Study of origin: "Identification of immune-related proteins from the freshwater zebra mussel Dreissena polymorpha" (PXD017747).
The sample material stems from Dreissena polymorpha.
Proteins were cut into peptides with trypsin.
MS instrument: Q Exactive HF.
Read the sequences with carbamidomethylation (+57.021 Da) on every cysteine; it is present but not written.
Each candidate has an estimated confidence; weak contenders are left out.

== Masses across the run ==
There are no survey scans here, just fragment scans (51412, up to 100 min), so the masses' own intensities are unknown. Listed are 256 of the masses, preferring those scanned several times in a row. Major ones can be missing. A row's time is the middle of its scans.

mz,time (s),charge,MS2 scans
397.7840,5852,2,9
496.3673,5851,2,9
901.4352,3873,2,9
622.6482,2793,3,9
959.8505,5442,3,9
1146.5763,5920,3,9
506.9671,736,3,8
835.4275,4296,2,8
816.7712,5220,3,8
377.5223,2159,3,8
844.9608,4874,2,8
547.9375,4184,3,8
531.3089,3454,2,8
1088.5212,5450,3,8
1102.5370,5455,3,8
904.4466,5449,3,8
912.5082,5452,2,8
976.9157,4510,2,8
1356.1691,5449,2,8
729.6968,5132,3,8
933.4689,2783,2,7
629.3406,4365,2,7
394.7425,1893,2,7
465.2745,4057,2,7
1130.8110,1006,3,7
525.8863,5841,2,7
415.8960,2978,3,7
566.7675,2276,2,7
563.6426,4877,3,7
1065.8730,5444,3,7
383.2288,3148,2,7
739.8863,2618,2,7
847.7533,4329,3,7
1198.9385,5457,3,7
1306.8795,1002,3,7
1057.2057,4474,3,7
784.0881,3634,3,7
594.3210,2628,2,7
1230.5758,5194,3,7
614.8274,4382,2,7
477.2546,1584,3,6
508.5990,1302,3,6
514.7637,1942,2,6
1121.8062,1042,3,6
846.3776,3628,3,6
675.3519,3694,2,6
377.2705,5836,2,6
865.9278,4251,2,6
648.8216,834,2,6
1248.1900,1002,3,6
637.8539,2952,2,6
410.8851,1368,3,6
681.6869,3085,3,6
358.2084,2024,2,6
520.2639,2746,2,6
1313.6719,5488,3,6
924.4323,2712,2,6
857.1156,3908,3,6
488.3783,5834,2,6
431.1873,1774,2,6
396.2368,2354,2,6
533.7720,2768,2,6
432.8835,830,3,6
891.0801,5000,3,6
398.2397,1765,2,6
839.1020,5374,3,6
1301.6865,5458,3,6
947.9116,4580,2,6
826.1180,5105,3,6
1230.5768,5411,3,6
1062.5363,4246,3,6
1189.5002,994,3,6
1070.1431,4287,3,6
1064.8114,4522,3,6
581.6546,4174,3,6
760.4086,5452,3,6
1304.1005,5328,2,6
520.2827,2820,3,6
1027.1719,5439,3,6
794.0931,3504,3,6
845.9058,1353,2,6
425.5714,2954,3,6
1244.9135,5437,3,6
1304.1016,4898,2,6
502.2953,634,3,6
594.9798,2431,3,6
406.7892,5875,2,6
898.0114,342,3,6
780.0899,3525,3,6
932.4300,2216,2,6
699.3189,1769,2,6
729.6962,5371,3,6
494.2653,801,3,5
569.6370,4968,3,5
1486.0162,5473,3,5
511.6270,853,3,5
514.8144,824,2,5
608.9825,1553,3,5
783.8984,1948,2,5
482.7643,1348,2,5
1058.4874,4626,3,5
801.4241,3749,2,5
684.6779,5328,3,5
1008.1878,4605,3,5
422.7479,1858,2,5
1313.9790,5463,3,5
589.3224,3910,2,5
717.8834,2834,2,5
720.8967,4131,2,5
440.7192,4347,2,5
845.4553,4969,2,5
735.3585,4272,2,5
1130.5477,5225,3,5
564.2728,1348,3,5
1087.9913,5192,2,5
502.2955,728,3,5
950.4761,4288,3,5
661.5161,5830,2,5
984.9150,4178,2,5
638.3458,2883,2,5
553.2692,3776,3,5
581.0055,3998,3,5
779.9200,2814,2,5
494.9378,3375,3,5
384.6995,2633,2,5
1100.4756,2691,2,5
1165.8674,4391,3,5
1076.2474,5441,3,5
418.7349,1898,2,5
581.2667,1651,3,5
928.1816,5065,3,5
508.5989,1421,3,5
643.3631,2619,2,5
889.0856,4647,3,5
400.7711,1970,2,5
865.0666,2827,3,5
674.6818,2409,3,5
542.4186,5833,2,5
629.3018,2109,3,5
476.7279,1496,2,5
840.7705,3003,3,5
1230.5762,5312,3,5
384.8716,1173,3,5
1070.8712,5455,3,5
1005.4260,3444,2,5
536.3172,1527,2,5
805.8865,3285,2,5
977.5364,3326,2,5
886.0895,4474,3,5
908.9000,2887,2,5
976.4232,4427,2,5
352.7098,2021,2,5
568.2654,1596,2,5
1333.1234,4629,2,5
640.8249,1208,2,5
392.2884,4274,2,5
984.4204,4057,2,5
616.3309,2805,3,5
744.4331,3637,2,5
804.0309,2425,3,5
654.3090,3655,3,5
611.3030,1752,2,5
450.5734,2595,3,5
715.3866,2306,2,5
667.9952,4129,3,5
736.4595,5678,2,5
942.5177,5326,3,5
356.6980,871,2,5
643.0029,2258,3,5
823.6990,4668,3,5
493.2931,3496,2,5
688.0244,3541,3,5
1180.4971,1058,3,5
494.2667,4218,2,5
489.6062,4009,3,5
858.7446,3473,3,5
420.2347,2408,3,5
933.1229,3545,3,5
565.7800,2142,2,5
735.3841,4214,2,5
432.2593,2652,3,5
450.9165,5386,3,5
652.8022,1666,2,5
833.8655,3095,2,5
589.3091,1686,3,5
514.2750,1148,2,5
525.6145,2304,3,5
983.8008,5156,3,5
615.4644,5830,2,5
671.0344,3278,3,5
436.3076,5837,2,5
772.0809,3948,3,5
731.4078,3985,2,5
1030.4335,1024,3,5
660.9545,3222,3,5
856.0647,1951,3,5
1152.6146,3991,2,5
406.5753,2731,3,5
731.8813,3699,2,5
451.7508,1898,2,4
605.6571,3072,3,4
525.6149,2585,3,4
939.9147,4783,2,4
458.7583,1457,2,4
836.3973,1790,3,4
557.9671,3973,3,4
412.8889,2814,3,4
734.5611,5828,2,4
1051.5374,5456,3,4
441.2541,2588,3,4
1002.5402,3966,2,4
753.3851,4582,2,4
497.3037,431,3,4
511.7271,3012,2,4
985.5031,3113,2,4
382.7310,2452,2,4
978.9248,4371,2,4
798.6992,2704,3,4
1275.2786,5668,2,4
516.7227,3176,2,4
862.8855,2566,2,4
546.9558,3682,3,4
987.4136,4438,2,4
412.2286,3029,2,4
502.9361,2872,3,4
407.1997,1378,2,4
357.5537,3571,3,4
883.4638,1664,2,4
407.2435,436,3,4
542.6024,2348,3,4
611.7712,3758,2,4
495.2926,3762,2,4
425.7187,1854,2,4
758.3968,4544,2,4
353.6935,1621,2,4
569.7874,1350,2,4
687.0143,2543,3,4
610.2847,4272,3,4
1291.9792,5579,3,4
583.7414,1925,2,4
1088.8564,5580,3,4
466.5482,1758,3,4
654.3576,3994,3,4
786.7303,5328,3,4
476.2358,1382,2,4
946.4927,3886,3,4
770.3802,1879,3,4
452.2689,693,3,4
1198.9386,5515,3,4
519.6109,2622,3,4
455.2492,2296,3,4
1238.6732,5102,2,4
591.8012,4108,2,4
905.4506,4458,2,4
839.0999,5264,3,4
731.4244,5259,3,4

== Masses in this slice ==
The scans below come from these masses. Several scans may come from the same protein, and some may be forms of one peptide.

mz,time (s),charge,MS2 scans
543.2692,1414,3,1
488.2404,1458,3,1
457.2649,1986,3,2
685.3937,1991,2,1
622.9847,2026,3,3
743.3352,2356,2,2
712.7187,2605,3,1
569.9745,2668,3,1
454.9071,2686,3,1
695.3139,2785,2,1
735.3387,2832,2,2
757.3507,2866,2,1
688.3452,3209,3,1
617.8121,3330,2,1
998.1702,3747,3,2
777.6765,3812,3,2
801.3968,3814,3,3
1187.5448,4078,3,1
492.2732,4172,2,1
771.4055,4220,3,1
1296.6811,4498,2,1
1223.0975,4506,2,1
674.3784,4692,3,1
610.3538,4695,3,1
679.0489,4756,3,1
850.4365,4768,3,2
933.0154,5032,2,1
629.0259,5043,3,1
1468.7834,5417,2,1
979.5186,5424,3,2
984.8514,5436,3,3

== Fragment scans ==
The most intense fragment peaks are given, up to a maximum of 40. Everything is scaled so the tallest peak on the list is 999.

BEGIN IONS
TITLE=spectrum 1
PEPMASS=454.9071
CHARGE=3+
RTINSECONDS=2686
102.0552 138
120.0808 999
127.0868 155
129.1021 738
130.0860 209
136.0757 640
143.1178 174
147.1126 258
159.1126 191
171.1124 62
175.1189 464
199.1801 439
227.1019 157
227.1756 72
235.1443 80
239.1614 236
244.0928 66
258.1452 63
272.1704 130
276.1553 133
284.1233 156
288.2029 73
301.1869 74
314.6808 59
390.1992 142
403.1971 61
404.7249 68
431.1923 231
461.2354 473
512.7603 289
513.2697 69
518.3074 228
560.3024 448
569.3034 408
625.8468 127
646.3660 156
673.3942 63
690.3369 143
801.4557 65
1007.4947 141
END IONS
Peak annotations:
F immonium: 120.0808
y1-H2O+: 129.1021
y4+: 461.2354
y5+: 560.3024
y1+: 147.1126
int PEGF: 431.1923
y1-NH3+: 130.0860
int PEG: 284.1233
b6+: 690.3369
y3+: 390.1992
E immonium: 102.0552
y2+: 276.1553
y6+: 673.3942
y2-H2O+: 258.1452
Top candidate: KMPEGFLVANEK
Est. probability: 0.99
Source protein: SAM-dependent MTase RsmB/NOP-type domain-containing protein (DPMN_169396, A0A9D4IC68)

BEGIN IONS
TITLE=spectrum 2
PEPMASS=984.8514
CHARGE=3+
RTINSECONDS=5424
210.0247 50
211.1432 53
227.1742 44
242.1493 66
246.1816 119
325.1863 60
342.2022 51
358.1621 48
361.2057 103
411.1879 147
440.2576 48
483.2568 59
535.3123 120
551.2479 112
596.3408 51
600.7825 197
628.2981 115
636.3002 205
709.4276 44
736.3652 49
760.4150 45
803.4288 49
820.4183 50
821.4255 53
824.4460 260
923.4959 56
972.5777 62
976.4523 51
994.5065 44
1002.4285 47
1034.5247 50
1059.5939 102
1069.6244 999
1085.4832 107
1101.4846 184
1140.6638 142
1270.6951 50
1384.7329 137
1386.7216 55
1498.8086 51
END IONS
Peak annotations:
y10+: 1069.6244
b10+: 1101.4846
y11+: 1140.6638
y13+: 1384.7329
y10++: 535.3123
y2+: 246.1816
y3+: 361.2057
int LQ: 242.1493
y9+: 972.5777
int NPL: 325.1863
int PGSLQ: 483.2568
int PL: 211.1432
int LID: 342.2022
int PGSLQL: 596.3408
int IDE: 358.1621
b9+: 1002.4285
int LI: 227.1742
Top candidate: SM[Oxidation]NPLENEAVVAALIDEAPGSLQLLDVK
Est. probability: 0.90
Source protein: SAM-dependent MTase RsmB/NOP-type domain-containing protein (DPMN_169396, A0A9D4IC68)

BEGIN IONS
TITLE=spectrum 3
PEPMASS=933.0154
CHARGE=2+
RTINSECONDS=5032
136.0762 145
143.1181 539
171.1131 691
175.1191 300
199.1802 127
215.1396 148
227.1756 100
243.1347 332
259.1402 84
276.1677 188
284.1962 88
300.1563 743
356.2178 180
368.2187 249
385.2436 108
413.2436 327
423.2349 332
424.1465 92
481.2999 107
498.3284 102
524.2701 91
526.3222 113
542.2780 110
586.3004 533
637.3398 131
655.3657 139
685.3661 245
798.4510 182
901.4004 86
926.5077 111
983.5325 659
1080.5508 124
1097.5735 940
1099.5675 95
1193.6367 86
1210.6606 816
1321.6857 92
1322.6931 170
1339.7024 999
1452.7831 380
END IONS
Peak annotations:
y11+: 1339.7024
y9+: 1097.5735
y10+: 1210.6606
b3+: 300.1563
b2+: 171.1131
y8+: 983.5325
a2+: 143.1181
y4+: 586.3004
y12+: 1452.7831
int LE: 243.1347
y3+: 423.2349
b4+: 413.2436
y1+: 175.1191
y5+: 685.3661
y2+: 276.1677
y6+: 798.4510
int LEL: 356.2178
int LE-CO: 215.1396
Y immonium: 136.0762
b6+: 655.3657
int LL-CO: 199.1802
y9-NH3+: 1080.5508
b5+: 526.3222
y7+: 926.5077
a4+: 385.2436
a5+: 498.3284
int LL: 227.1756
y11-H2O+: 1321.6857
y10-NH3+: 1193.6367
y2-NH3+: 259.1402
Top candidate: GLELLELNGQLVYFTR
Est. probability: 0.99
Source protein: SAM-dependent MTase RsmB/NOP-type domain-containing protein (DPMN_169396, A0A9D4IC68)

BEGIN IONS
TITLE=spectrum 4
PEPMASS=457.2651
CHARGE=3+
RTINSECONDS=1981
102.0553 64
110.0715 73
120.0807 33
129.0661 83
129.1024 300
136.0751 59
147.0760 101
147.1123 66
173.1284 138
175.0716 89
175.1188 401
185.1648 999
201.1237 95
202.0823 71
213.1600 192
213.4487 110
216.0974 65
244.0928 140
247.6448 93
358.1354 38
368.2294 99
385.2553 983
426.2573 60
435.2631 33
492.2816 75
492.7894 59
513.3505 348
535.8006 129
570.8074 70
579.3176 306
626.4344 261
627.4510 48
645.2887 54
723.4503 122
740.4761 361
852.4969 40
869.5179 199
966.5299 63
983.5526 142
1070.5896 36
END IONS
Peak annotations:
a2+: 185.1648
y3+: 385.2553
y1+: 175.1188
y6+: 740.4761
y4+: 513.3505
y10++: 579.3176
y5+: 626.4344
y7+: 869.5179
b2+: 213.1600
int NE: 244.0928
int LS-CO: 173.1284
y9++: 535.8006
y6-NH3+: 723.4503
int SS-CO: 147.0760
y3-NH3+: 368.2294
int LS: 201.1237
int SS: 175.0716
y8++: 492.2816
int SN: 202.0823
y10-NH3++: 570.8074
int NE-CO: 216.0974
E immonium: 102.0553
y8-NH3+: 966.5299
y7-H2O++: 426.2573
y7-NH3+: 852.4969
int NEN: 358.1354
y9+: 1070.5896
y7++: 435.2631
Top candidate: VLSSNENLKPLR
Est. probability: 0.99
Source protein: SAM-dependent MTase RsmB/NOP-type domain-containing protein (DPMN_169396, A0A9D4IC68)

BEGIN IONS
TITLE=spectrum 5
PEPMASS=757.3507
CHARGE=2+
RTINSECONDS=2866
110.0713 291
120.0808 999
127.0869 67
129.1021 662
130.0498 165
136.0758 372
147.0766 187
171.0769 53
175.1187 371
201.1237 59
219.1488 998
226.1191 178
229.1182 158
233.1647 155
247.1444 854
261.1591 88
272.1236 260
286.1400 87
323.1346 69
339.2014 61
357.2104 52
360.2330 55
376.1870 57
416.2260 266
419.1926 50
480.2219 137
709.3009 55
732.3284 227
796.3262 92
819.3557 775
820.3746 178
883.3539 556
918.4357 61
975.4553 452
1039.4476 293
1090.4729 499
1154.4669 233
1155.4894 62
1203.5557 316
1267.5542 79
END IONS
Peak annotations:
F immonium: 120.0808
a2+: 219.1488
b2+: 247.1444
y8-CH4SO+: 819.3557
y8+: 883.3539
y11-CH4SO+: 1090.4729
y1+: 175.1187
y12-CH4SO+: 1203.5557
y10+: 1039.4476
y4-CH4SO+: 416.2260
int DGV: 272.1236
y11+: 1154.4669
y7-CH4SO+: 732.3284
int LD: 229.1182
int FL-CO: 233.1647
y4+: 480.2219
y7+: 796.3262
int FL: 261.1591
int LDG: 286.1400
y12+: 1267.5542
int LD-CO: 201.1237
int FLD: 376.1870
b3+: 360.2330
y6+: 709.3009
Top candidate: VFLDGVSSNDGTM[Oxidation]R
Est. probability: 0.99
Source protein: a variant or close relative of SAM-dependent MTase RsmB/NOP-type domain-containing protein (DPMN_169396, A0A9D4IC68)

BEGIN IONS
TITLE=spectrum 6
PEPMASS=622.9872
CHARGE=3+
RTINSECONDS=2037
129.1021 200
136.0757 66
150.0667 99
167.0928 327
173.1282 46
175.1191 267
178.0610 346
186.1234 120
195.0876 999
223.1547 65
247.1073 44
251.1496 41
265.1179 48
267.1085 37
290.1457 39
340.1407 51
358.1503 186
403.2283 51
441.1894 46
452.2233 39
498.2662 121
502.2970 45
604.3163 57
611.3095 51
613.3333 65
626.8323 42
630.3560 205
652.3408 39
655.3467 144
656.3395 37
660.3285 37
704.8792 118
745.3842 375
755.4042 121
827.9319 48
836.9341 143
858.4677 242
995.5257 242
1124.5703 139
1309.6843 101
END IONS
Peak annotations:
b2+: 195.0876
y6+: 745.3842
a2+: 167.0928
y1+: 175.1191
y7+: 858.4677
y8+: 995.5257
y5+: 630.3560
b3+: 358.1503
y11++: 655.3467
y14++: 836.9341
y9+: 1124.5703
y8++: 498.2662
y13++: 755.4042
int GK: 186.1234
y12++: 704.8792
y11+: 1309.6843
Y immonium: 136.0757
y5-NH3+: 613.3333
int HI-CO: 223.1547
b3-H2O+: 340.1407
y3+: 403.2283
int YT: 265.1179
y14-H2O++: 827.9319
b4-H2O+: 441.1894
y4+: 502.2970
int YT-H2O: 247.1073
y10++: 626.8323
int HI: 251.1496
y2+: 290.1457
int GKEH: 452.2233
int EH: 267.1085
Top candidate: GHYTVGKEHIDQVLDR
Est. probability: 0.99
Source protein: Tubulin alpha chain (DPMN_058801, A0A9D4C2S2)

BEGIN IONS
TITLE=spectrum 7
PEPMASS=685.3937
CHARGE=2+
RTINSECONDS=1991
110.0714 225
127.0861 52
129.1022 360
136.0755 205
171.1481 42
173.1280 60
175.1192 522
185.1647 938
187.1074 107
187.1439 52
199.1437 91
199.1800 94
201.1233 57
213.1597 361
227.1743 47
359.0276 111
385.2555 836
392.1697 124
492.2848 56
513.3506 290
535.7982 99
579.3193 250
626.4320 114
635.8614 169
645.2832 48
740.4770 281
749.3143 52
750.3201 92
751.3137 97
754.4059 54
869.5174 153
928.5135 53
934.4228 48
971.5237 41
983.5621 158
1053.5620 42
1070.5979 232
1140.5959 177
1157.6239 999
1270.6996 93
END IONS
The same neutral mass as scan 4, at another charge and at about the same time. The peaks in common include that scan's y4+, y5+, y6+, y7+, y8++, y9+, y9++ and y10++.
Peak annotations:
y10+: 1157.6239
a2+: 185.1647
y3+: 385.2555
y1+: 175.1192
b2+: 213.1597
y4+: 513.3506
y6+: 740.4770
y10++: 579.3193
y9+: 1070.5979
y10-NH3+: 1140.5959
y11++: 635.8614
y8+: 983.5621
y7+: 869.5174
y5+: 626.4320
y9++: 535.7982
y11+: 1270.6996
int LS-CO: 173.1280
int LS: 201.1233
y8++: 492.2848
y9-NH3+: 1053.5620
Top candidate: VLSSNENLKPLR
Est. probability: 0.99
Source protein: SAM-dependent MTase RsmB/NOP-type domain-containing protein (DPMN_169396, A0A9D4IC68)

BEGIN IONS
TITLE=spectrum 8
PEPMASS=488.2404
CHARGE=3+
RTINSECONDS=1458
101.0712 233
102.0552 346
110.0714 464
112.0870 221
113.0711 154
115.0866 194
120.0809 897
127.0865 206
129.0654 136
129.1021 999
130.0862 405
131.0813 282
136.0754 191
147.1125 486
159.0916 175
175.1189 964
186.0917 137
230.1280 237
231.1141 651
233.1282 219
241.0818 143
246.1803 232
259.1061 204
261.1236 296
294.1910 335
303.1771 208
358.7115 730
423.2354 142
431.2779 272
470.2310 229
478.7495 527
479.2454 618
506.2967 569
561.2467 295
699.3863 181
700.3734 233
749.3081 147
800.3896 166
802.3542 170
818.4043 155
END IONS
Peak annotations:
y1-H2O+: 129.1021
F immonium: 120.0809
y4+: 506.2967
y1+: 147.1125
H immonium: 110.0714
y1-NH3+: 130.0862
a1+: 101.0712
y6+: 700.3734
y2+: 246.1803
b2-NH3+: 259.1061
Y immonium: 136.0754
b8-H2O+: 802.3542
Top candidate: QFGTSNQGHPYVK
Est. probability: 0.90
Source protein: Uncharacterized protein (DPMN_027140, A0A9D4LU75)

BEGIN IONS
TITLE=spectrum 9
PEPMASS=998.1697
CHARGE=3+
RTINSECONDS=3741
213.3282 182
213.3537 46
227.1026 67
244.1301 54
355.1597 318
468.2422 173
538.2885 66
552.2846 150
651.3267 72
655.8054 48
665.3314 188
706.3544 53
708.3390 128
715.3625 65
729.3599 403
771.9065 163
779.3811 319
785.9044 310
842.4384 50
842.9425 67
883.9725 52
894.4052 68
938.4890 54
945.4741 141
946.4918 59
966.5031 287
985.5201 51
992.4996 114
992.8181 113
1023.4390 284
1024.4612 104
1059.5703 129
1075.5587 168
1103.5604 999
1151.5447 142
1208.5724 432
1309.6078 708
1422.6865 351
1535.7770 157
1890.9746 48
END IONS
Peak annotations:
b9+: 1103.5604
y12+: 1309.6078
y11+: 1208.5724
b12++: 729.3599
y13+: 1422.6865
y7+: 779.3811
int PEQ: 355.1597
b13++: 785.9044
b8+: 966.5031
y9+: 1023.4390
b11++: 665.3314
int PEQL: 468.2422
a9+: 1075.5587
y14+: 1535.7770
b9++: 552.2846
y10+: 1151.5447
y17++: 945.4741
y6+: 708.3390
p-NH3+++: 992.4996
y8+: 894.4052
b14++ M+1: 842.9425
int PE: 227.1026
b6+: 706.3544
b15-H2O++: 883.9725
b17++: 985.5201
b14++: 842.4384
Top candidate: TGIYRDLFHPEQLITGKEDAANNYAR
Est. probability: 0.99
Source protein: Tubulin alpha chain (DPMN_058801, A0A9D4C2S2)

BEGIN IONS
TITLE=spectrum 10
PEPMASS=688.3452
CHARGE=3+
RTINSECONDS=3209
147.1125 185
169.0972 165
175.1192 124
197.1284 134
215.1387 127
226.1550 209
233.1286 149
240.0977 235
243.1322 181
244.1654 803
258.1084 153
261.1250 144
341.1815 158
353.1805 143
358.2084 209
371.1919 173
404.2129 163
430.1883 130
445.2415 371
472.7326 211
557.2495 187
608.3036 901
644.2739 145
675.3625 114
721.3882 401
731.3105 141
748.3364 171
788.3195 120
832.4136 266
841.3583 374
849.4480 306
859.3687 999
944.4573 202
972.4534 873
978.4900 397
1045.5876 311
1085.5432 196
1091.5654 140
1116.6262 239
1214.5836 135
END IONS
Peak annotations:
b9+: 859.3687
y5+: 608.3036
b10+: 972.4534
y2+: 244.1654
y6+: 721.3882
y8+: 978.4900
b9-H2O+: 841.3583
y4+: 445.2415
y7+: 849.4480
y7-NH3+: 832.4136
int EQ-H2O: 240.0977
y3+: 358.2084
y2-H2O+: 226.1550
a10+: 944.4573
b11+: 1085.5432
b6+: 557.2495
y1+: 147.1125
int LE: 243.1322
int LEQ: 371.1919
y3-NH3+: 341.1815
int EQ: 258.1084
b7+: 644.2739
int LEQ-H2O: 353.1805
b8+: 731.3105
y9+: 1091.5654
b12+: 1214.5836
b9++: 430.1883
int LE-CO: 215.1387
Top candidate: AGAGYHSSQILEQIYSNPK
Est. probability: 0.99
Source protein: a variant or close relative of SAM-dependent MTase RsmB/NOP-type domain-containing protein (DPMN_169396, A0A9D4IC68)

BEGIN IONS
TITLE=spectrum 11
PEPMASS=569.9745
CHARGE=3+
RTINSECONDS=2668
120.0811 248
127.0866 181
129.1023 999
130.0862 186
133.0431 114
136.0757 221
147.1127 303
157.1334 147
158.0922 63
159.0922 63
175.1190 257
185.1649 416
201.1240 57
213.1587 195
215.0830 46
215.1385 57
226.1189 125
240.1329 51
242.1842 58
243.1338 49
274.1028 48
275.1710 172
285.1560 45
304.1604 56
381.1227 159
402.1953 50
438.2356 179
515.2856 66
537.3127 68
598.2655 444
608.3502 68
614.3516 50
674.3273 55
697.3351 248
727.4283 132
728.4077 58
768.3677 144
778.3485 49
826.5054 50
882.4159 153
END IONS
Peak annotations:
y1-H2O+: 129.1023
y5+: 598.2655
a2+: 185.1649
y1+: 147.1127
y6+: 697.3351
Y immonium: 136.0757
b2+: 213.1587
y1-NH3+: 130.0862
y4+: 438.2356
y3+: 275.1710
int CYG: 381.1227
y8+: 882.4159
y7+: 768.3677
b7+: 727.4283
C(cam) immonium: 133.0431
int IK: 242.1842
y2-NH3+: 201.1240
int KDSA: 402.1953
b8+: 826.5054
int DSA: 274.1028
int AVN: 285.1560
Top candidate: IVIKDSAVNAVCYGAK
Est. probability: 0.99
Source protein: Uncharacterized protein (DPMN_134783, A0A9D4JF71)

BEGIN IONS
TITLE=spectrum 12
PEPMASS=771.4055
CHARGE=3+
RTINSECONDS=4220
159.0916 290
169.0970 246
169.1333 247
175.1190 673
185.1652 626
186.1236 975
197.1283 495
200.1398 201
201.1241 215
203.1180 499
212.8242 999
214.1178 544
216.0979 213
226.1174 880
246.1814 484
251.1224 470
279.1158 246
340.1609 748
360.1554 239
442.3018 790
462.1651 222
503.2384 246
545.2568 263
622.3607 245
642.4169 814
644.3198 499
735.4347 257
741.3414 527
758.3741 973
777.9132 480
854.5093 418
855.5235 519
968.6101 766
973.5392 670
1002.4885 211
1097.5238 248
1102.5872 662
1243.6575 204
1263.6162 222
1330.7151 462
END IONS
Peak annotations:
b7+: 758.3741
int NPQ: 340.1609
y8+: 973.5392
y9+: 1102.5872
b7-NH3+: 741.3414
b6+: 644.3198
y13++: 777.9132
b5+: 545.2568
y6+: 735.4347
b10+: 1097.5238
y5+: 622.3607
Top candidate: KSDVDVNPQNIETHLSQFIK
Est. probability: 0.90
Source protein: a variant or close relative of SAM-dependent MTase RsmB/NOP-type domain-containing protein (DPMN_169396, A0A9D4IC68)

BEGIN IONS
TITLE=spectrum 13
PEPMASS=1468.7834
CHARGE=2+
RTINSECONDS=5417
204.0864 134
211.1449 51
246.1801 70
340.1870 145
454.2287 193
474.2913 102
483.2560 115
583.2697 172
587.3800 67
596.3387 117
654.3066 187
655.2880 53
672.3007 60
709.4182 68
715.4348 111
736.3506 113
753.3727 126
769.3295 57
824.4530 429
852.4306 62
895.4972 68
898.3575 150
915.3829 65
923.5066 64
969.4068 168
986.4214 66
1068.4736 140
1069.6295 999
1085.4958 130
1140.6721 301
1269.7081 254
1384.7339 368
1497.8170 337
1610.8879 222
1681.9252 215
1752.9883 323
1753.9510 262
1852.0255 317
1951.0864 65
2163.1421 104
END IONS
Against scan 2, the neutral mass is about 15.98 Da lighter. The peaks in common include scan 2's y2+, y10+, y11+ and y13+. Shifted by that mass: scan 2's b10+ to 1085.4958.
Peak annotations:
y10+: 1069.6295
y13+: 1384.7339
y14+: 1497.8170
y17+: 1752.9883
y18+: 1852.0255
y11+: 1140.6721
y12+: 1269.7081
y15+: 1610.8879
y16+: 1681.9252
int NPLE: 454.2287
int PLENEA: 654.3066
int PLENE: 583.2697
b9-NH3+: 969.4068
b8-NH3+: 898.3575
int PLE: 340.1870
b10-NH3+: 1068.4736
b10+: 1085.4958
int PGSLQL: 596.3387
int PGSLQ: 483.2560
y6+: 715.4348
y4+: 474.2913
y2+: 246.1801
y5+: 587.3800
b9+: 986.4214
b8+: 915.3829
y19+: 1951.0864
b6+: 672.3007
b7-NH3+: 769.3295
b6-NH3+: 655.2880
int PL: 211.1449
Top candidate: SMNPLENEAVVAALIDEAPGSLQLLDVK
Est. probability: 0.90
Source protein: SAM-dependent MTase RsmB/NOP-type domain-containing protein (DPMN_169396, A0A9D4IC68)

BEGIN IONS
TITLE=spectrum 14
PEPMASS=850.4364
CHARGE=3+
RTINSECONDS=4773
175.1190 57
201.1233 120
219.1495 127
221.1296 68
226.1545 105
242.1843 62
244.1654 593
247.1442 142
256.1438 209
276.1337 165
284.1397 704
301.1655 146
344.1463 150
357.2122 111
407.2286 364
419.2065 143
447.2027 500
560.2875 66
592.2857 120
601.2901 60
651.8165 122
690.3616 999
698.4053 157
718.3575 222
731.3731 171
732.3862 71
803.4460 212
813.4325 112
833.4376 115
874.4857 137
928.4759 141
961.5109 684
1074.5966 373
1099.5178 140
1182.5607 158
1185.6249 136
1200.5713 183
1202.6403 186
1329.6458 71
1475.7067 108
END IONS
Peak annotations:
y5+: 690.3616
int PW: 284.1397
y8+: 961.5109
y2+: 244.1654
int PWY: 447.2027
y9+: 1074.5966
y3+: 407.2286
y6+: 803.4460
int PW-CO: 256.1438
y10+: 1202.6403
b11+: 1200.5713
int FQ: 276.1337
b11-H2O+: 1182.5607
b6+: 698.4053
int DVE: 344.1463
b8+: 928.4759
b10+: 1099.5178
y7+: 874.4857
y10-NH3+: 1185.6249
int IS: 201.1233
b11-NH3++: 592.2857
b7+: 813.4325
b3+: 357.2122
b13+: 1475.7067
y2-H2O+: 226.1545
b12-H2O+: 1329.6458
int LPWY: 560.2875
b2+: 242.1843
Top candidate: LKDVELDDGNTFQISALPWYPK
Est. probability: 0.99
Source protein: SAM-dependent MTase RsmB/NOP-type domain-containing protein (DPMN_169396, A0A9D4IC68)

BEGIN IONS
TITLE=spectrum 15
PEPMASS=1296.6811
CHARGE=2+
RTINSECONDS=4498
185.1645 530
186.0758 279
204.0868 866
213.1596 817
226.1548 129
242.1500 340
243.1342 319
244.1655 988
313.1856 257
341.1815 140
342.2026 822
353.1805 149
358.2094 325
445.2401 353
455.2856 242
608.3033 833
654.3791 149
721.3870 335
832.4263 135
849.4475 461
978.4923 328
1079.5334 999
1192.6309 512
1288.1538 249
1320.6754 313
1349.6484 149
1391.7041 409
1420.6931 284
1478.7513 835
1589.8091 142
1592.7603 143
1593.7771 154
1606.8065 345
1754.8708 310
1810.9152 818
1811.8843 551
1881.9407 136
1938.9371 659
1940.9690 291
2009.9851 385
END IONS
Peak annotations:
y9+: 1079.5334
y2+: 244.1655
y13+: 1478.7513
y5+: 608.3033
b3+: 342.2026
y16+: 1810.9152
b2+: 213.1596
y18+: 1938.9371
a2+: 185.1645
y10+: 1192.6309
y7+: 849.4475
y12+: 1391.7041
y19+: 2009.9851
y4+: 445.2401
y14+: 1606.8065
int LQ: 242.1500
y6+: 721.3870
y8+: 978.4923
y3+: 358.2094
int LE: 243.1342
y11+: 1320.6754
int LQA: 313.1856
p-NH3++: 1288.1538
b4+: 455.2856
b6+: 654.3791
y3-NH3+: 341.1815
y17+: 1881.9407
y7-NH3+: 832.4263
y2-H2O+: 226.1548
Top candidate: VLELQAGAGFQSAQITEQIYSNPK
Est. probability: 0.90
Source protein: SAM-dependent MTase RsmB/NOP-type domain-containing protein (DPMN_169396, A0A9D4IC68)

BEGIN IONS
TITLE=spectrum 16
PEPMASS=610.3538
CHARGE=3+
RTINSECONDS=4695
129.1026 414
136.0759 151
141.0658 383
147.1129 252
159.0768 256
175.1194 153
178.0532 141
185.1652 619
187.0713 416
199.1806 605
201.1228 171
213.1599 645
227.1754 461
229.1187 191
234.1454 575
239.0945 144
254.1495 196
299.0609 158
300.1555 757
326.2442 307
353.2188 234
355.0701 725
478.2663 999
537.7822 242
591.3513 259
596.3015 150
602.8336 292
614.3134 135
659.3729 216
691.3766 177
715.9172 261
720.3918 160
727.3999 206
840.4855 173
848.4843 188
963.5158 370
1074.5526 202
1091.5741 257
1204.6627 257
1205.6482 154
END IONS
Peak annotations:
y4+: 478.2663
b3+: 300.1555
int LV: 213.1599
int LV-CO: 185.1652
int LL-CO: 199.1806
y2+: 234.1454
int LL: 227.1754
b2+: 187.0713
y1-H2O+: 129.1026
y8+: 963.5158
int LVL: 326.2442
y10++: 602.8336
y12++: 715.9172
y5+: 591.3513
y9+: 1091.5741
y10+: 1204.6627
a2+: 159.0768
y1+: 147.1129
y9-NH3++: 537.7822
y11++: 659.3729
y9-NH3+: 1074.5526
int DL: 229.1187
y7+: 848.4843
int DL-CO: 201.1228
y6+: 720.3918
Top candidate: ADLVLLLQDKELPFSK
Est. probability: 0.99
Source protein: a variant or close relative of SAM-dependent MTase RsmB/NOP-type domain-containing protein (DPMN_169396, A0A9D4IC68)

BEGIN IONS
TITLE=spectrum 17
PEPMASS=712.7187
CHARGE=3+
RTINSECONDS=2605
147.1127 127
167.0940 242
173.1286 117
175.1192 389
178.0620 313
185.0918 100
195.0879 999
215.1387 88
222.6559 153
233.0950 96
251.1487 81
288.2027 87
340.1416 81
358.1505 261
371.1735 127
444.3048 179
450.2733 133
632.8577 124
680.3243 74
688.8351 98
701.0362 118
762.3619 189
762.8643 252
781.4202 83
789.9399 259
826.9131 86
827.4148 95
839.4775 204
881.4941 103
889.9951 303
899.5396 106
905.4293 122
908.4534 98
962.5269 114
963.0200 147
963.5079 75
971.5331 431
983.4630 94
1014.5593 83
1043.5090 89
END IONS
Compared with scan 6, this peptide measures about 269.19 Da heavier. Shared peaks include that scan's b2+, b3+ and y1+. Moved by the same mass, divided by the ion's charge: scan 6's y5+ to 899.5396 (y7+ here), y6+ to 1014.5593 (y8+ here), y8++ to 632.8577 (y10++ here), y11++ to 789.9399 (y13++ here), y12++ to 839.4775 (y14++ here).
Peak annotations:
b2+: 195.0879
y16++: 971.5331
y1+: 175.1192
y15++: 889.9951
b3+: 358.1505
y13++: 789.9399
a2+: 167.0940
y14++: 839.4775
y3+: 444.3048
y3++: 222.6559
y16-NH3++: 963.0200
y7++: 450.2733
y10++: 632.8577
y16-H2O++: 962.5269
y7+: 899.5396
y15-NH3++: 881.4941
y2+: 288.2027
y8+: 1014.5593
y13-NH3++: 781.4202
int HI: 251.1487
b3-H2O+: 340.1416
Top candidate: GHYTVGKEHIDQVLDRIR
Est. probability: 0.99
Source protein: Tubulin alpha chain (DPMN_058801, A0A9D4C2S2)

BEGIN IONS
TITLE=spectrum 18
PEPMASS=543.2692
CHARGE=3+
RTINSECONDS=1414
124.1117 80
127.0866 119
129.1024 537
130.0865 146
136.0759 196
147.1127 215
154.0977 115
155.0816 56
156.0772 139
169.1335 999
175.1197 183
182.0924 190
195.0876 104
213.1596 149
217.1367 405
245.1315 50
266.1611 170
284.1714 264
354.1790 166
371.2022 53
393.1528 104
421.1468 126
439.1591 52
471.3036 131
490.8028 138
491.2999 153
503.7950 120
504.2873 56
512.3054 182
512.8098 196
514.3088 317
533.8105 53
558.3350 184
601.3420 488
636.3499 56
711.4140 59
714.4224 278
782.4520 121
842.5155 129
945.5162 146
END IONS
Peak annotations:
y1-H2O+: 129.1024
a2+: 217.1367
y2+: 284.1714
y1+: 147.1127
Y immonium: 136.0759
y2-H2O+: 266.1611
y1-NH3+: 130.0865
y8+: 945.5162
y7+: 782.4520
y6+: 711.4140
int EDGH: 439.1591
b2+: 245.1315
Top candidate: LMEDGHYAADKIHK
Est. probability: 0.90
Source protein: Uncharacterized protein (DPMN_099612, A0A9D4LEC4)

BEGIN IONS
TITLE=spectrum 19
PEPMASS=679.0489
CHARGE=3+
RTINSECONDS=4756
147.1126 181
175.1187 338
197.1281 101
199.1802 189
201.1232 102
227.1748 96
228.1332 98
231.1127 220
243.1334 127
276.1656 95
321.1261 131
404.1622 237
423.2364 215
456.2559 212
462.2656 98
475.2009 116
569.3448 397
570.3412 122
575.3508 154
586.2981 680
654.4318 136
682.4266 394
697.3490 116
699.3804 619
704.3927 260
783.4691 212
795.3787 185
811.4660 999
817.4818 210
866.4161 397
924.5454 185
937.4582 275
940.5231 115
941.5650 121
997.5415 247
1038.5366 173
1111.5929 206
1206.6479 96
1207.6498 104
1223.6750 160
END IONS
Peak annotations: no assignments
Top candidate: no reliable match

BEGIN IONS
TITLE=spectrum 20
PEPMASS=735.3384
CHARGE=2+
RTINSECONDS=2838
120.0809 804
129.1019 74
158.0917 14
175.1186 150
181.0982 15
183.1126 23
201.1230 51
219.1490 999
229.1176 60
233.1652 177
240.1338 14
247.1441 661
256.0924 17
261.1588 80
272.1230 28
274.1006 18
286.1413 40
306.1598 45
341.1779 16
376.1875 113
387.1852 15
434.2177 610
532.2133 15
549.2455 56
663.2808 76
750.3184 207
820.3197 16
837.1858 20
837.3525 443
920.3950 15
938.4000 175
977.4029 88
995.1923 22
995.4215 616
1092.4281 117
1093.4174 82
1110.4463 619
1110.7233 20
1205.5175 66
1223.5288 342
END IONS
Peak annotations:
a2+: 219.1490
F immonium: 120.0809
b2+: 247.1441
y11+: 1110.4463
y10+: 995.4215
y4+: 434.2177
y8+: 837.3525
y12+: 1223.5288
y7+: 750.3184
int FL-CO: 233.1652
y9+: 938.4000
y1+: 175.1186
y11-H2O+: 1092.4281
int FLD: 376.1875
y10-H2O+: 977.4029
y11-NH3+: 1093.4174
int FL: 261.1588
y6+: 663.2808
y12-H2O+: 1205.5175
int LD: 229.1176
y5+: 549.2455
int LD-CO: 201.1230
y2+: 306.1598
int LDG: 286.1413
int DGT: 274.1006
int DGT-H2O: 256.0924
y8-NH3+: 820.3197
int LDGT: 387.1852
y9-H2O+: 920.3950
y5-NH3+: 532.2133
y1-NH3+: 158.0917
Top candidate: VFLDGTSSNDGAMR
Est. probability: 0.99
Source protein: SAM-dependent MTase RsmB/NOP-type domain-containing protein (DPMN_169396, A0A9D4IC68)

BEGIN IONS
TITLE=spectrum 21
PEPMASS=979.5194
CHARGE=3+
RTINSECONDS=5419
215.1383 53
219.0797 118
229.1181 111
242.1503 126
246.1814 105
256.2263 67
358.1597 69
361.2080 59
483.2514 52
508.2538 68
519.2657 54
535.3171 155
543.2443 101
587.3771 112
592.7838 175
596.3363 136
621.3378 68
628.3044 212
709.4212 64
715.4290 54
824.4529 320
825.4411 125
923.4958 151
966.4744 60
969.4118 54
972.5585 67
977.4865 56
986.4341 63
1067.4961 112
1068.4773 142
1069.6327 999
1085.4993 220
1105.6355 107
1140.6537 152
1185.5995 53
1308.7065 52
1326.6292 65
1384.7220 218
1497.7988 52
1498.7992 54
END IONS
Same neutral mass as scan 13, in a different charge state and at about the same time. Recurring here: scan 13's b10+, y2+, y5+, y6+, y10+, y11+, y13+ and y14+.
Peak annotations:
y10+: 1069.6327
b10+: 1085.4993
y13+: 1384.7220
y10++: 535.3171
y11+: 1140.6537
b10-NH3+: 1068.4773
int PGSLQL: 596.3363
int LQ: 242.1503
b2+: 219.0797
b10-H2O+: 1067.4961
y5+: 587.3771
int ID: 229.1181
y2+: 246.1814
int IDE: 358.1597
y9+: 972.5585
b13+: 1326.6292
b9+: 986.4341
y3+: 361.2080
b9-NH3+: 969.4118
y14+ M+1: 1498.7992
y6+: 715.4290
y14+: 1497.7988
Top candidate: SMNPLENEAVVAALIDEAPGSLQLLDVK
Est. probability: 0.90
Source protein: SAM-dependent MTase RsmB/NOP-type domain-containing protein (DPMN_169396, A0A9D4IC68)

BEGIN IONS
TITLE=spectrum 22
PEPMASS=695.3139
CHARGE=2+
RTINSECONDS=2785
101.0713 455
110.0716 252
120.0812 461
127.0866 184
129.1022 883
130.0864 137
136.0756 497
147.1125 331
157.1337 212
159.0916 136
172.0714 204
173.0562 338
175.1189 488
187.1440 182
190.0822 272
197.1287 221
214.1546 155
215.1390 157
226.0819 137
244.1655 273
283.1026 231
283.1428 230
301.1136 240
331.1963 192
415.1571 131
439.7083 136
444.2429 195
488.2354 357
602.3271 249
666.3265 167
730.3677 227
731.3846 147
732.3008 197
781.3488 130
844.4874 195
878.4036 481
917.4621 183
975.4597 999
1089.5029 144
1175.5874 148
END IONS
Peak annotations:
y9+: 975.4597
y1-H2O+: 129.1022
y8+: 878.4036
F immonium: 120.0812
Q immonium: 101.0713
y9++: 488.2354
b2+: 173.0562
y1+: 147.1125
y2+: 244.1655
b3+: 301.1136
b3-H2O+: 283.1026
y3+: 331.1963
y6+: 666.3265
y10+: 1089.5029
y1-NH3+: 130.0864
y8++: 439.7083
b4+: 415.1571
y7+: 781.3488
Top candidate: DGQNPPDGFMSPK
Est. probability: 0.90
Source protein: Uncharacterized protein (DPMN_027140, A0A9D4LU75)

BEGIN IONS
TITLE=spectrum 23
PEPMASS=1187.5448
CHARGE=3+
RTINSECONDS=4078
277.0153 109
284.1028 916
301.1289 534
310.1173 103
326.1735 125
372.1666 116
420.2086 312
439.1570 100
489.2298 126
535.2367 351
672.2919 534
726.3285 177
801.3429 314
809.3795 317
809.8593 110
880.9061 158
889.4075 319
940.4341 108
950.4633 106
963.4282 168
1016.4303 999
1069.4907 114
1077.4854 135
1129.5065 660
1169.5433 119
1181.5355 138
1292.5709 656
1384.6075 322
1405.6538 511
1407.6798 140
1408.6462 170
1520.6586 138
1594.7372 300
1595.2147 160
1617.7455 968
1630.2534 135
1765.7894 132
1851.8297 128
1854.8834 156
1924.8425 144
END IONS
Peak annotations:
y9+: 1016.4303
y14+: 1617.7455
b2-NH3+: 284.1028
y10+: 1129.5065
y11+: 1292.5709
b2+: 301.1289
y6+: 672.2919
y12+: 1405.6538
y5+: 535.2367
b16-NH3++: 889.4075
y14++: 809.3795
y7+: 801.3429
y4+: 420.2086
b7-NH3+: 726.3285
y24++: 1408.6462
b17-NH3+: 1924.8425
y13+: 1520.6586
b19++: 1077.4854
y16+: 1851.8297
int PDL: 326.1735
b3+: 372.1666
int HDAD: 439.1570
Top candidate: WNAGTNVLFTHHAEESFPDLYLSQEHDADSK selected as M+2
Est. probability: 0.80
Other contenders: WNAGTN[Deamidated]VLFTHHAEESFPDLYLSQEHDADSK selected as M+1, 0.10
The 1 Da shift has two readings: isotope or deamidation.
Source protein: SAM-dependent MTase RsmB/NOP-type domain-containing protein (DPMN_169396, A0A9D4IC68)

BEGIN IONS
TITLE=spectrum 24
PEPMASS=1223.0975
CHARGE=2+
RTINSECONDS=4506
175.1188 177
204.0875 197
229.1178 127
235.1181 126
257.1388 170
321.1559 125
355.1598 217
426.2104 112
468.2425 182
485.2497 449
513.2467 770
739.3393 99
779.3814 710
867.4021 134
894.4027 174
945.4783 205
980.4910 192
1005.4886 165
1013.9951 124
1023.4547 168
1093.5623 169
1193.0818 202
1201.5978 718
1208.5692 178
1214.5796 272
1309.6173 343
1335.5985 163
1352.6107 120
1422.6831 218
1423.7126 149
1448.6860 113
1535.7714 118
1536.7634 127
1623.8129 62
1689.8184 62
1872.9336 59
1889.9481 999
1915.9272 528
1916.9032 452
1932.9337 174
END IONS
Compared with scan 9, this peptide measures about 547.31 Da lighter. Shared peaks include that scan's y7+, y8+ and y9+.
Peak annotations:
b4+: 513.2467
y7+: 779.3814
y17-NH3+: 1915.9272
a4+: 485.2497
p-NH3++: 1214.5796
int PEQ: 355.1598
b8+: 980.4910
int PEQL: 468.2425
y1+: 175.1188
y17+: 1932.9337
y8+: 894.4027
b9+: 1093.5623
y9+: 1023.4547
y12-NH3+: 1335.5985
b7+: 867.4021
b2+: 229.1178
int HP: 235.1181
y12+: 1352.6107
y13-NH3+: 1448.6860
b6+: 739.3393
y15-NH3+: 1689.8184
Top candidate: DLFHPEQLITGK[Carbamyl]EDAANNYAR
Est. probability: 0.65
Source protein: Tubulin alpha chain (DPMN_058801, A0A9D4C2S2), if the peptide is right

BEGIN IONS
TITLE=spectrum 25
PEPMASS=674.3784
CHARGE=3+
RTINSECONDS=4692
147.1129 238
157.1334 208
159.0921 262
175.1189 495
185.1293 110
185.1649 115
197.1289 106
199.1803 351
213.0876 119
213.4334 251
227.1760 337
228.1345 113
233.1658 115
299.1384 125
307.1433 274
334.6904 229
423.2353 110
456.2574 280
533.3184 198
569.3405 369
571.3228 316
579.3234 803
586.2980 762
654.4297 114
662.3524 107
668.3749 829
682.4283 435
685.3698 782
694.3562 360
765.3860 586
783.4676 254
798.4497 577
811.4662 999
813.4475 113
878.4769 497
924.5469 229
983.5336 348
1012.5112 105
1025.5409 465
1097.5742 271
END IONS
Against scan 3, this peptide measures about 156.10 Da heavier. Shared peaks include scan 3's y1+, y3+, y4+, y5+, y6+, y8+ and y9+. Moved by the same mass: scan 3's b3+ to 456.2574 (b4+ here), b4+ to 569.3405 (b5+ here), b5+ to 682.4283 (b6+ here), b6+ to 811.4662 (b7+ here).
Peak annotations:
b7+: 811.4662
p-H2O+++: 668.3749
y5+: 685.3698
y4+: 586.2980
y6+: 798.4497
y1+: 175.1189
b6+: 682.4283
b5+: 569.3405
int LL-CO: 199.1803
y8+: 983.5336
int LL: 227.1760
b4+: 456.2574
y9+: 1097.5742
a7+: 783.4676
b8+: 924.5469
a6+: 654.4297
int LN: 228.1345
y3+: 423.2353
Top candidate: RGLELLELNGQLVYFTR
Est. probability: 0.99
Source protein: SAM-dependent MTase RsmB/NOP-type domain-containing protein (DPMN_169396, A0A9D4IC68)

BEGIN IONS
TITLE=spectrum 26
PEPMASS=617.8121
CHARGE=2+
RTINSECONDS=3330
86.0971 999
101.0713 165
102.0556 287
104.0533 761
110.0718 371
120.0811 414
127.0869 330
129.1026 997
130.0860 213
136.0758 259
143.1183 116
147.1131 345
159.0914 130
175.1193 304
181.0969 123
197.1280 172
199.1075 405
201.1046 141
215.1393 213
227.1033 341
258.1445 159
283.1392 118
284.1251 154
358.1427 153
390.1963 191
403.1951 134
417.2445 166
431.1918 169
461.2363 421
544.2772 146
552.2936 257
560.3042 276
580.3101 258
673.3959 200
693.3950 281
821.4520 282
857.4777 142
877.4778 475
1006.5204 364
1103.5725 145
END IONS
Relative to scan 1, the neutral mass is about 128.09 Da lighter. Recurring here: scan 1's y1+, y3+, y4+, y5+ and y6+.
Peak annotations:
L/I immonium: 86.0971
y1-H2O+: 129.1026
M immonium: 104.0533
y8+: 877.4778
y4+: 461.2363
F immonium: 120.0811
int PE-CO: 199.1075
y9+: 1006.5204
y1+: 147.1131
int PE: 227.1033
E immonium: 102.0556
y5+: 560.3042
y10++: 552.2936
y1-NH3+: 130.0860
y6+: 673.3959
y3+: 390.1963
int PEGF: 431.1918
y2-H2O+: 258.1445
int PEG: 284.1251
b3+: 358.1427
int PEGFL: 544.2772
y10+: 1103.5725
a2+: 201.1046
Top candidate: MPEGFLVANEK
Est. probability: 0.99
Source protein: SAM-dependent MTase RsmB/NOP-type domain-containing protein (DPMN_169396, A0A9D4IC68)

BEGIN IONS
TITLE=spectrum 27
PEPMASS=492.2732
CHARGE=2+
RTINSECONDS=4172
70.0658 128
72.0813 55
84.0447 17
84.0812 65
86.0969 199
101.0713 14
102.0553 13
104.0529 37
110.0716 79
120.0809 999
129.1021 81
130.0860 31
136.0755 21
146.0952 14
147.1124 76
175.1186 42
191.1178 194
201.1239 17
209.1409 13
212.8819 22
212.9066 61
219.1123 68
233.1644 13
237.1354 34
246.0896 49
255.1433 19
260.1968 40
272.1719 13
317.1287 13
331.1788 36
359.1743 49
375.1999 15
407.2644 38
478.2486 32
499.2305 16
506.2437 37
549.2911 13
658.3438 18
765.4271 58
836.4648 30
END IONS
Peak annotations:
F immonium: 120.0809
L/I immonium: 86.0969
a2+: 191.1178
y1-H2O+: 129.1021
y1+: 147.1124
b2+: 219.1123
K-NH3 immonium: 84.0812
y7+: 765.4271
int GGM: 246.0896
int GGML: 359.1743
y2+: 260.1968
y3+: 407.2644
M immonium: 104.0529
y1-NH3+: 130.0860
y8+: 836.4648
int AGGM: 317.1287
Top candidate: FAGGMLFIK
Est. probability: 0.98
Source protein: a variant or close relative of SAM-dependent MTase RsmB/NOP-type domain-containing protein (DPMN_169396, A0A9D4IC68)

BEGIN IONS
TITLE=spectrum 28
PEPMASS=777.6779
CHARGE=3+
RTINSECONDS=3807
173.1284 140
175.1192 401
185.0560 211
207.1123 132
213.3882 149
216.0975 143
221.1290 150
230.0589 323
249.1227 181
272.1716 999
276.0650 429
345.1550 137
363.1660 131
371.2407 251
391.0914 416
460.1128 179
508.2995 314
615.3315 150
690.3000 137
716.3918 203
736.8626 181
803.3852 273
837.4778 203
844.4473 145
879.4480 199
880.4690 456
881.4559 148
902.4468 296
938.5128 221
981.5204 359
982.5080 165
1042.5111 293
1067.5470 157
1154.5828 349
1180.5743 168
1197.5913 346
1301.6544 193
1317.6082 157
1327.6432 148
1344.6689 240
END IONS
Peak annotations:
y2+: 272.1716
y8+: 880.4690
b2+: 276.0650
b3+: 391.0914
y1+: 175.1192
y9+: 981.5204
y11+: 1197.5913
y4+: 508.2995
y3+: 371.2407
y12+: 1344.6689
int TF: 249.1227
b4-H2O+: 460.1128
y11-NH3+: 1180.5743
int TF-CO: 221.1290
y12-NH3+: 1327.6432
int NT: 216.0975
int FNT-H2O: 345.1550
int FNT: 363.1660
Top candidate: CDDSFNTFFSETGSGK[Carbamyl]HVPR
Est. probability: 0.85
Source protein: Tubulin alpha chain (DPMN_058801, A0A9D4C2S2)

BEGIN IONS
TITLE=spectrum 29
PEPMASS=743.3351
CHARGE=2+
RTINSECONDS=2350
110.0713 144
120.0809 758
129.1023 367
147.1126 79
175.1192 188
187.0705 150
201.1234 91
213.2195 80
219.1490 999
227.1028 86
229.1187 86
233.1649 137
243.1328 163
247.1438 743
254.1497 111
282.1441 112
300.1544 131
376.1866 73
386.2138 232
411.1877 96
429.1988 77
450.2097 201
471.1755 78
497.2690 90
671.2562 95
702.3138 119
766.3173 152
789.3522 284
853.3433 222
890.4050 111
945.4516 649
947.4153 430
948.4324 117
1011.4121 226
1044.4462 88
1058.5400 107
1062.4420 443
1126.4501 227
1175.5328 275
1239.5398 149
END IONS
Compared with scan 20, this peptide measures about 15.99 Da heavier. Recurring here: that scan's b2+ and y1+. Moved by the same mass: scan 20's y4+ to 450.2097, y7+ to 766.3173, y8+ to 853.3433, y10+ to 1011.4121, y11+ to 1126.4501.
Peak annotations:
a2+: 219.1490
F immonium: 120.0809
b2+: 247.1438
y11-CH4SO+: 1062.4420
y10-CH4SO+: 947.4153
y8-CH4SO+: 789.3522
y12-CH4SO+: 1175.5328
y4-CH4SO+: 386.2138
y11+: 1126.4501
y10+: 1011.4121
y8+: 853.3433
y4+: 450.2097
y1+: 175.1192
y7+: 766.3173
y12+: 1239.5398
y7-CH4SO+: 702.3138
int LD-CO: 201.1234
int LD: 229.1187
int FLD: 376.1866
Top candidate: VFLDGTSSNDGAM[Oxidation]R
Est. probability: 0.99
Source protein: SAM-dependent MTase RsmB/NOP-type domain-containing protein (DPMN_169396, A0A9D4IC68)
Likely co-fragmented peptide: EGLELPEDEAEKK/2 at m/z 743.87, with y1+ 147.1126, b2+ 187.0705, b3+ 300.1544, b4+ 429.1988, y8+ 945.4516, y9+ 1058.5400

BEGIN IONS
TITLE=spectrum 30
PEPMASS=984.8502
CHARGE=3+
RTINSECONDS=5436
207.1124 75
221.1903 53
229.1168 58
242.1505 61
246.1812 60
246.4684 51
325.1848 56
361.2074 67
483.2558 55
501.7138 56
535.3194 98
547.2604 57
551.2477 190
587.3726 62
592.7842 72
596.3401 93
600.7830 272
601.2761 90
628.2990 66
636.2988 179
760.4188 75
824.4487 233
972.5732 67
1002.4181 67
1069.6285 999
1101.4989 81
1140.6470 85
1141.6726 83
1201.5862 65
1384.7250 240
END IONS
The same precursor as scan 2 and at about the same time. The peaks in common include scan 2's b10+, y2+, y3+, y9+, y10+, y10++, y11+ and y13+.
Peak annotations:
y10+: 1069.6285
y13+: 1384.7250
y10++: 535.3194
int PGSLQL: 596.3401
y11+: 1140.6470
b10+: 1101.4989
y3+: 361.2074
y9+: 972.5732
b9+: 1002.4181
y5+: 587.3726
int LQ: 242.1505
y2+: 246.1812
int ID: 229.1168
int NPL: 325.1848
int PGSLQ: 483.2558
Top candidate: SM[Oxidation]NPLENEAVVAALIDEAPGSLQLLDVK
Est. probability: 0.90
Source protein: SAM-dependent MTase RsmB/NOP-type domain-containing protein (DPMN_169396, A0A9D4IC68)

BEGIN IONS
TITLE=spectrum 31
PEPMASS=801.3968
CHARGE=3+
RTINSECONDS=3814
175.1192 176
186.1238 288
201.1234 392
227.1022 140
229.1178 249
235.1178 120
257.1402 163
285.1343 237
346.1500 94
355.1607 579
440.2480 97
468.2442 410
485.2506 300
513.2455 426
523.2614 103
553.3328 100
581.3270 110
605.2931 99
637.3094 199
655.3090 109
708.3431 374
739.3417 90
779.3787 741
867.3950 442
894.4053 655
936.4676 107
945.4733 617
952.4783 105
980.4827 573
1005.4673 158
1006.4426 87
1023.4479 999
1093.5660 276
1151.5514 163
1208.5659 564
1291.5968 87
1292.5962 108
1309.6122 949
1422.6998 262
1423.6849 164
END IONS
Against scan 9, the neutral mass is about 590.32 Da lighter. Shared peaks include that scan's y7+, y8+, y9+, y10+, y11+, y12+, y13+ and y17++. Shifted by that mass: scan 9's b9+ to 513.2455 (b4+ here).
Peak annotations:
y9+: 1023.4479
y12+: 1309.6122
y7+: 779.3787
y8+: 894.4053
y17++: 945.4733
int PEQ: 355.1607
b8+: 980.4827
y11+: 1208.5659
b7+: 867.3950
b4+: 513.2455
int PEQL: 468.2442
a2+: 201.1234
y6+: 708.3431
a4+: 485.2506
int GK: 186.1238
b9+: 1093.5660
y13+: 1422.6998
b2+: 229.1178
int FH: 285.1343
y5+: 637.3094
y1+: 175.1192
y10+: 1151.5514
int FH-CO: 257.1402
int PE: 227.1022
int HP: 235.1178
int PEQLI: 581.3270
y12++: 655.3090
y12-NH3+: 1292.5962
y17-H2O++: 936.4676
y4+: 523.2614
b6+: 739.3417
y12-H2O+: 1291.5968
Top candidate: DLFHPEQLITGKEDAANNYAR
Est. probability: 0.99
Source protein: Tubulin alpha chain (DPMN_058801, A0A9D4C2S2)

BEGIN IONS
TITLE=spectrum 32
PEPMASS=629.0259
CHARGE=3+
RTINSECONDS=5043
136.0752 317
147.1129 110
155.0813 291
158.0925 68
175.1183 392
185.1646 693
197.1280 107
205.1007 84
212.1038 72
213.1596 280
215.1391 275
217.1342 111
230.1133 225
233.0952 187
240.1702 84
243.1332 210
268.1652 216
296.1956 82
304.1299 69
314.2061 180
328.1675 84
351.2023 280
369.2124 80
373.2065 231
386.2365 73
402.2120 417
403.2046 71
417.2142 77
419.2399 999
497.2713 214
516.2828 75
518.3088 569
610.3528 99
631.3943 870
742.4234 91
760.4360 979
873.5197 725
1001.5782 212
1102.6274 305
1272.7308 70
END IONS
Peak annotations:
y3+: 419.2399
y6+: 760.4360
y5+: 631.3943
y7+: 873.5197
a2+: 185.1646
y4+: 518.3088
y3-NH3+: 402.2120
y1+: 175.1183
y9+: 1102.6274
int PG: 155.0813
b2+: 213.1596
int LT: 215.1391
int TQ: 230.1133
int PGL: 268.1652
int PGLTQ: 497.2713
y8+: 1001.5782
int LE: 243.1332
int TM: 233.0952
b3+: 314.2061
int VP: 197.1280
int PGLTQL: 610.3528
y6-H2O+: 742.4234
int TM-CO: 205.1007
b3-H2O+: 296.1956
int PGLT: 369.2124
int LTMA: 417.2142
b5+: 516.2828
int TQ-H2O: 212.1038
y11+: 1272.7308
int TMA: 304.1299
y1-NH3+: 158.0925
Top candidate: VLTMAPGLTQLEIVPFR
Est. probability: 0.99
Source protein: Uncharacterized protein (DPMN_027140, A0A9D4LU75)

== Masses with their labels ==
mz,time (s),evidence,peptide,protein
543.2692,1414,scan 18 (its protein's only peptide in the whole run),LMEDGHYAADKIHK,Uncharacterized protein (A0A9D4LEC4) (rests on one peptide)
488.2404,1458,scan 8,QFGTSNQGHPYVK,Uncharacterized protein (A0A9D4LU75)
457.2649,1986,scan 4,VLSSNENLKPLR,SAM-dependent MTase RsmB/NOP-type domain-containing protein (A0A9D4IC68)
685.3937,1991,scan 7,VLSSNENLKPLR,SAM-dependent MTase RsmB/NOP-type domain-containing protein (A0A9D4IC68)
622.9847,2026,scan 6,GHYTVGKEHIDQVLDR,Tubulin alpha chain (A0A9D4C2S2)
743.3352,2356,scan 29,VFLDGTSSNDGAM[Oxidation]R,SAM-dependent MTase RsmB/NOP-type domain-containing protein (A0A9D4IC68)
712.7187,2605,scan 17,GHYTVGKEHIDQVLDRIR,Tubulin alpha chain (A0A9D4C2S2)
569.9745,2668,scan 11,IVIKDSAVNAVCYGAK,Uncharacterized protein (A0A9D4JF71)
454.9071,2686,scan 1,KMPEGFLVANEK,SAM-dependent MTase RsmB/NOP-type domain-containing protein (A0A9D4IC68)
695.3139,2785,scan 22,DGQNPPDGFMSPK,Uncharacterized protein (A0A9D4LU75)
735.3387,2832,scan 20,VFLDGTSSNDGAMR,SAM-dependent MTase RsmB/NOP-type domain-containing protein (A0A9D4IC68)
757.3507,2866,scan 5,VFLDGVSSNDGTM[Oxidation]R,a variant or close relative of SAM-dependent MTase RsmB/NOP-type domain-containing protein (A0A9D4IC68)
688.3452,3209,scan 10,AGAGYHSSQILEQIYSNPK,a variant or close relative of SAM-dependent MTase RsmB/NOP-type domain-containing protein (A0A9D4IC68)
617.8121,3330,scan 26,MPEGFLVANEK,SAM-dependent MTase RsmB/NOP-type domain-containing protein (A0A9D4IC68)
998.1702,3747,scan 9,TGIYRDLFHPEQLITGKEDAANNYAR,Tubulin alpha chain (A0A9D4C2S2)
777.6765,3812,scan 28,CDDSFNTFFSETGSGK[Carbamyl]HVPR,Tubulin alpha chain (A0A9D4C2S2)
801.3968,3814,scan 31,DLFHPEQLITGKEDAANNYAR,Tubulin alpha chain (A0A9D4C2S2)
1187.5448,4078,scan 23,WNAGTNVLFTHHAEESFPDLYLSQEHDADSK selected as M+2 (uncertain),SAM-dependent MTase RsmB/NOP-type domain-containing protein (A0A9D4IC68)
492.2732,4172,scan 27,FAGGMLFIK,a variant or close relative of SAM-dependent MTase RsmB/NOP-type domain-containing protein (A0A9D4IC68)
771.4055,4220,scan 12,KSDVDVNPQNIETHLSQFIK,a variant or close relative of SAM-dependent MTase RsmB/NOP-type domain-containing protein (A0A9D4IC68)
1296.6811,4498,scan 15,VLELQAGAGFQSAQITEQIYSNPK,SAM-dependent MTase RsmB/NOP-type domain-containing protein (A0A9D4IC68)
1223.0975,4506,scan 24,DLFHPEQLITGK[Carbamyl]EDAANNYAR (uncertain),"Tubulin alpha chain (A0A9D4C2S2), if the peptide is right"
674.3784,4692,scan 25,RGLELLELNGQLVYFTR,SAM-dependent MTase RsmB/NOP-type domain-containing protein (A0A9D4IC68)
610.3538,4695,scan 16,ADLVLLLQDKELPFSK,a variant or close relative of SAM-dependent MTase RsmB/NOP-type domain-containing protein (A0A9D4IC68)
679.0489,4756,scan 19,not assigned,-
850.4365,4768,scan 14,LKDVELDDGNTFQISALPWYPK,SAM-dependent MTase RsmB/NOP-type domain-containing protein (A0A9D4IC68)
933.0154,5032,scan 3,GLELLELNGQLVYFTR,SAM-dependent MTase RsmB/NOP-type domain-containing protein (A0A9D4IC68)
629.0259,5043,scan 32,VLTMAPGLTQLEIVPFR,Uncharacterized protein (A0A9D4LU75)
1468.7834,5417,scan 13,SMNPLENEAVVAALIDEAPGSLQLLDVK,SAM-dependent MTase RsmB/NOP-type domain-containing protein (A0A9D4IC68)
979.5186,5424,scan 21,SMNPLENEAVVAALIDEAPGSLQLLDVK,SAM-dependent MTase RsmB/NOP-type domain-containing protein (A0A9D4IC68)
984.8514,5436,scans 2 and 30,SM[Oxidation]NPLENEAVVAALIDEAPGSLQLLDVK,SAM-dependent MTase RsmB/NOP-type domain-containing protein (A0A9D4IC68)

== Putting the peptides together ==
- Scans 1, 2, 3, 4, 5, 7, 10, 12, 13, 14, 15, 16, 20, 21, 23, 25, 26, 27, 29 and 30: 15 peptides of SAM-dependent MTase RsmB/NOP-type domain-containing protein (DPMN_169396, A0A9D4IC68) or of its close relatives.
- Scans 6, 9, 17, 28 and 31: 5 peptides of Tubulin alpha chain (DPMN_058801, A0A9D4C2S2). These scans cover residues 45-64 and 80-123 of its 451 residues. Scan 24 may belong here too.
- Scans 8, 22 and 32: 3 peptides of Uncharacterized protein (DPMN_027140, A0A9D4LU75). These scans cover residues 338-350, 528-544 and 580-592 of its 607 residues.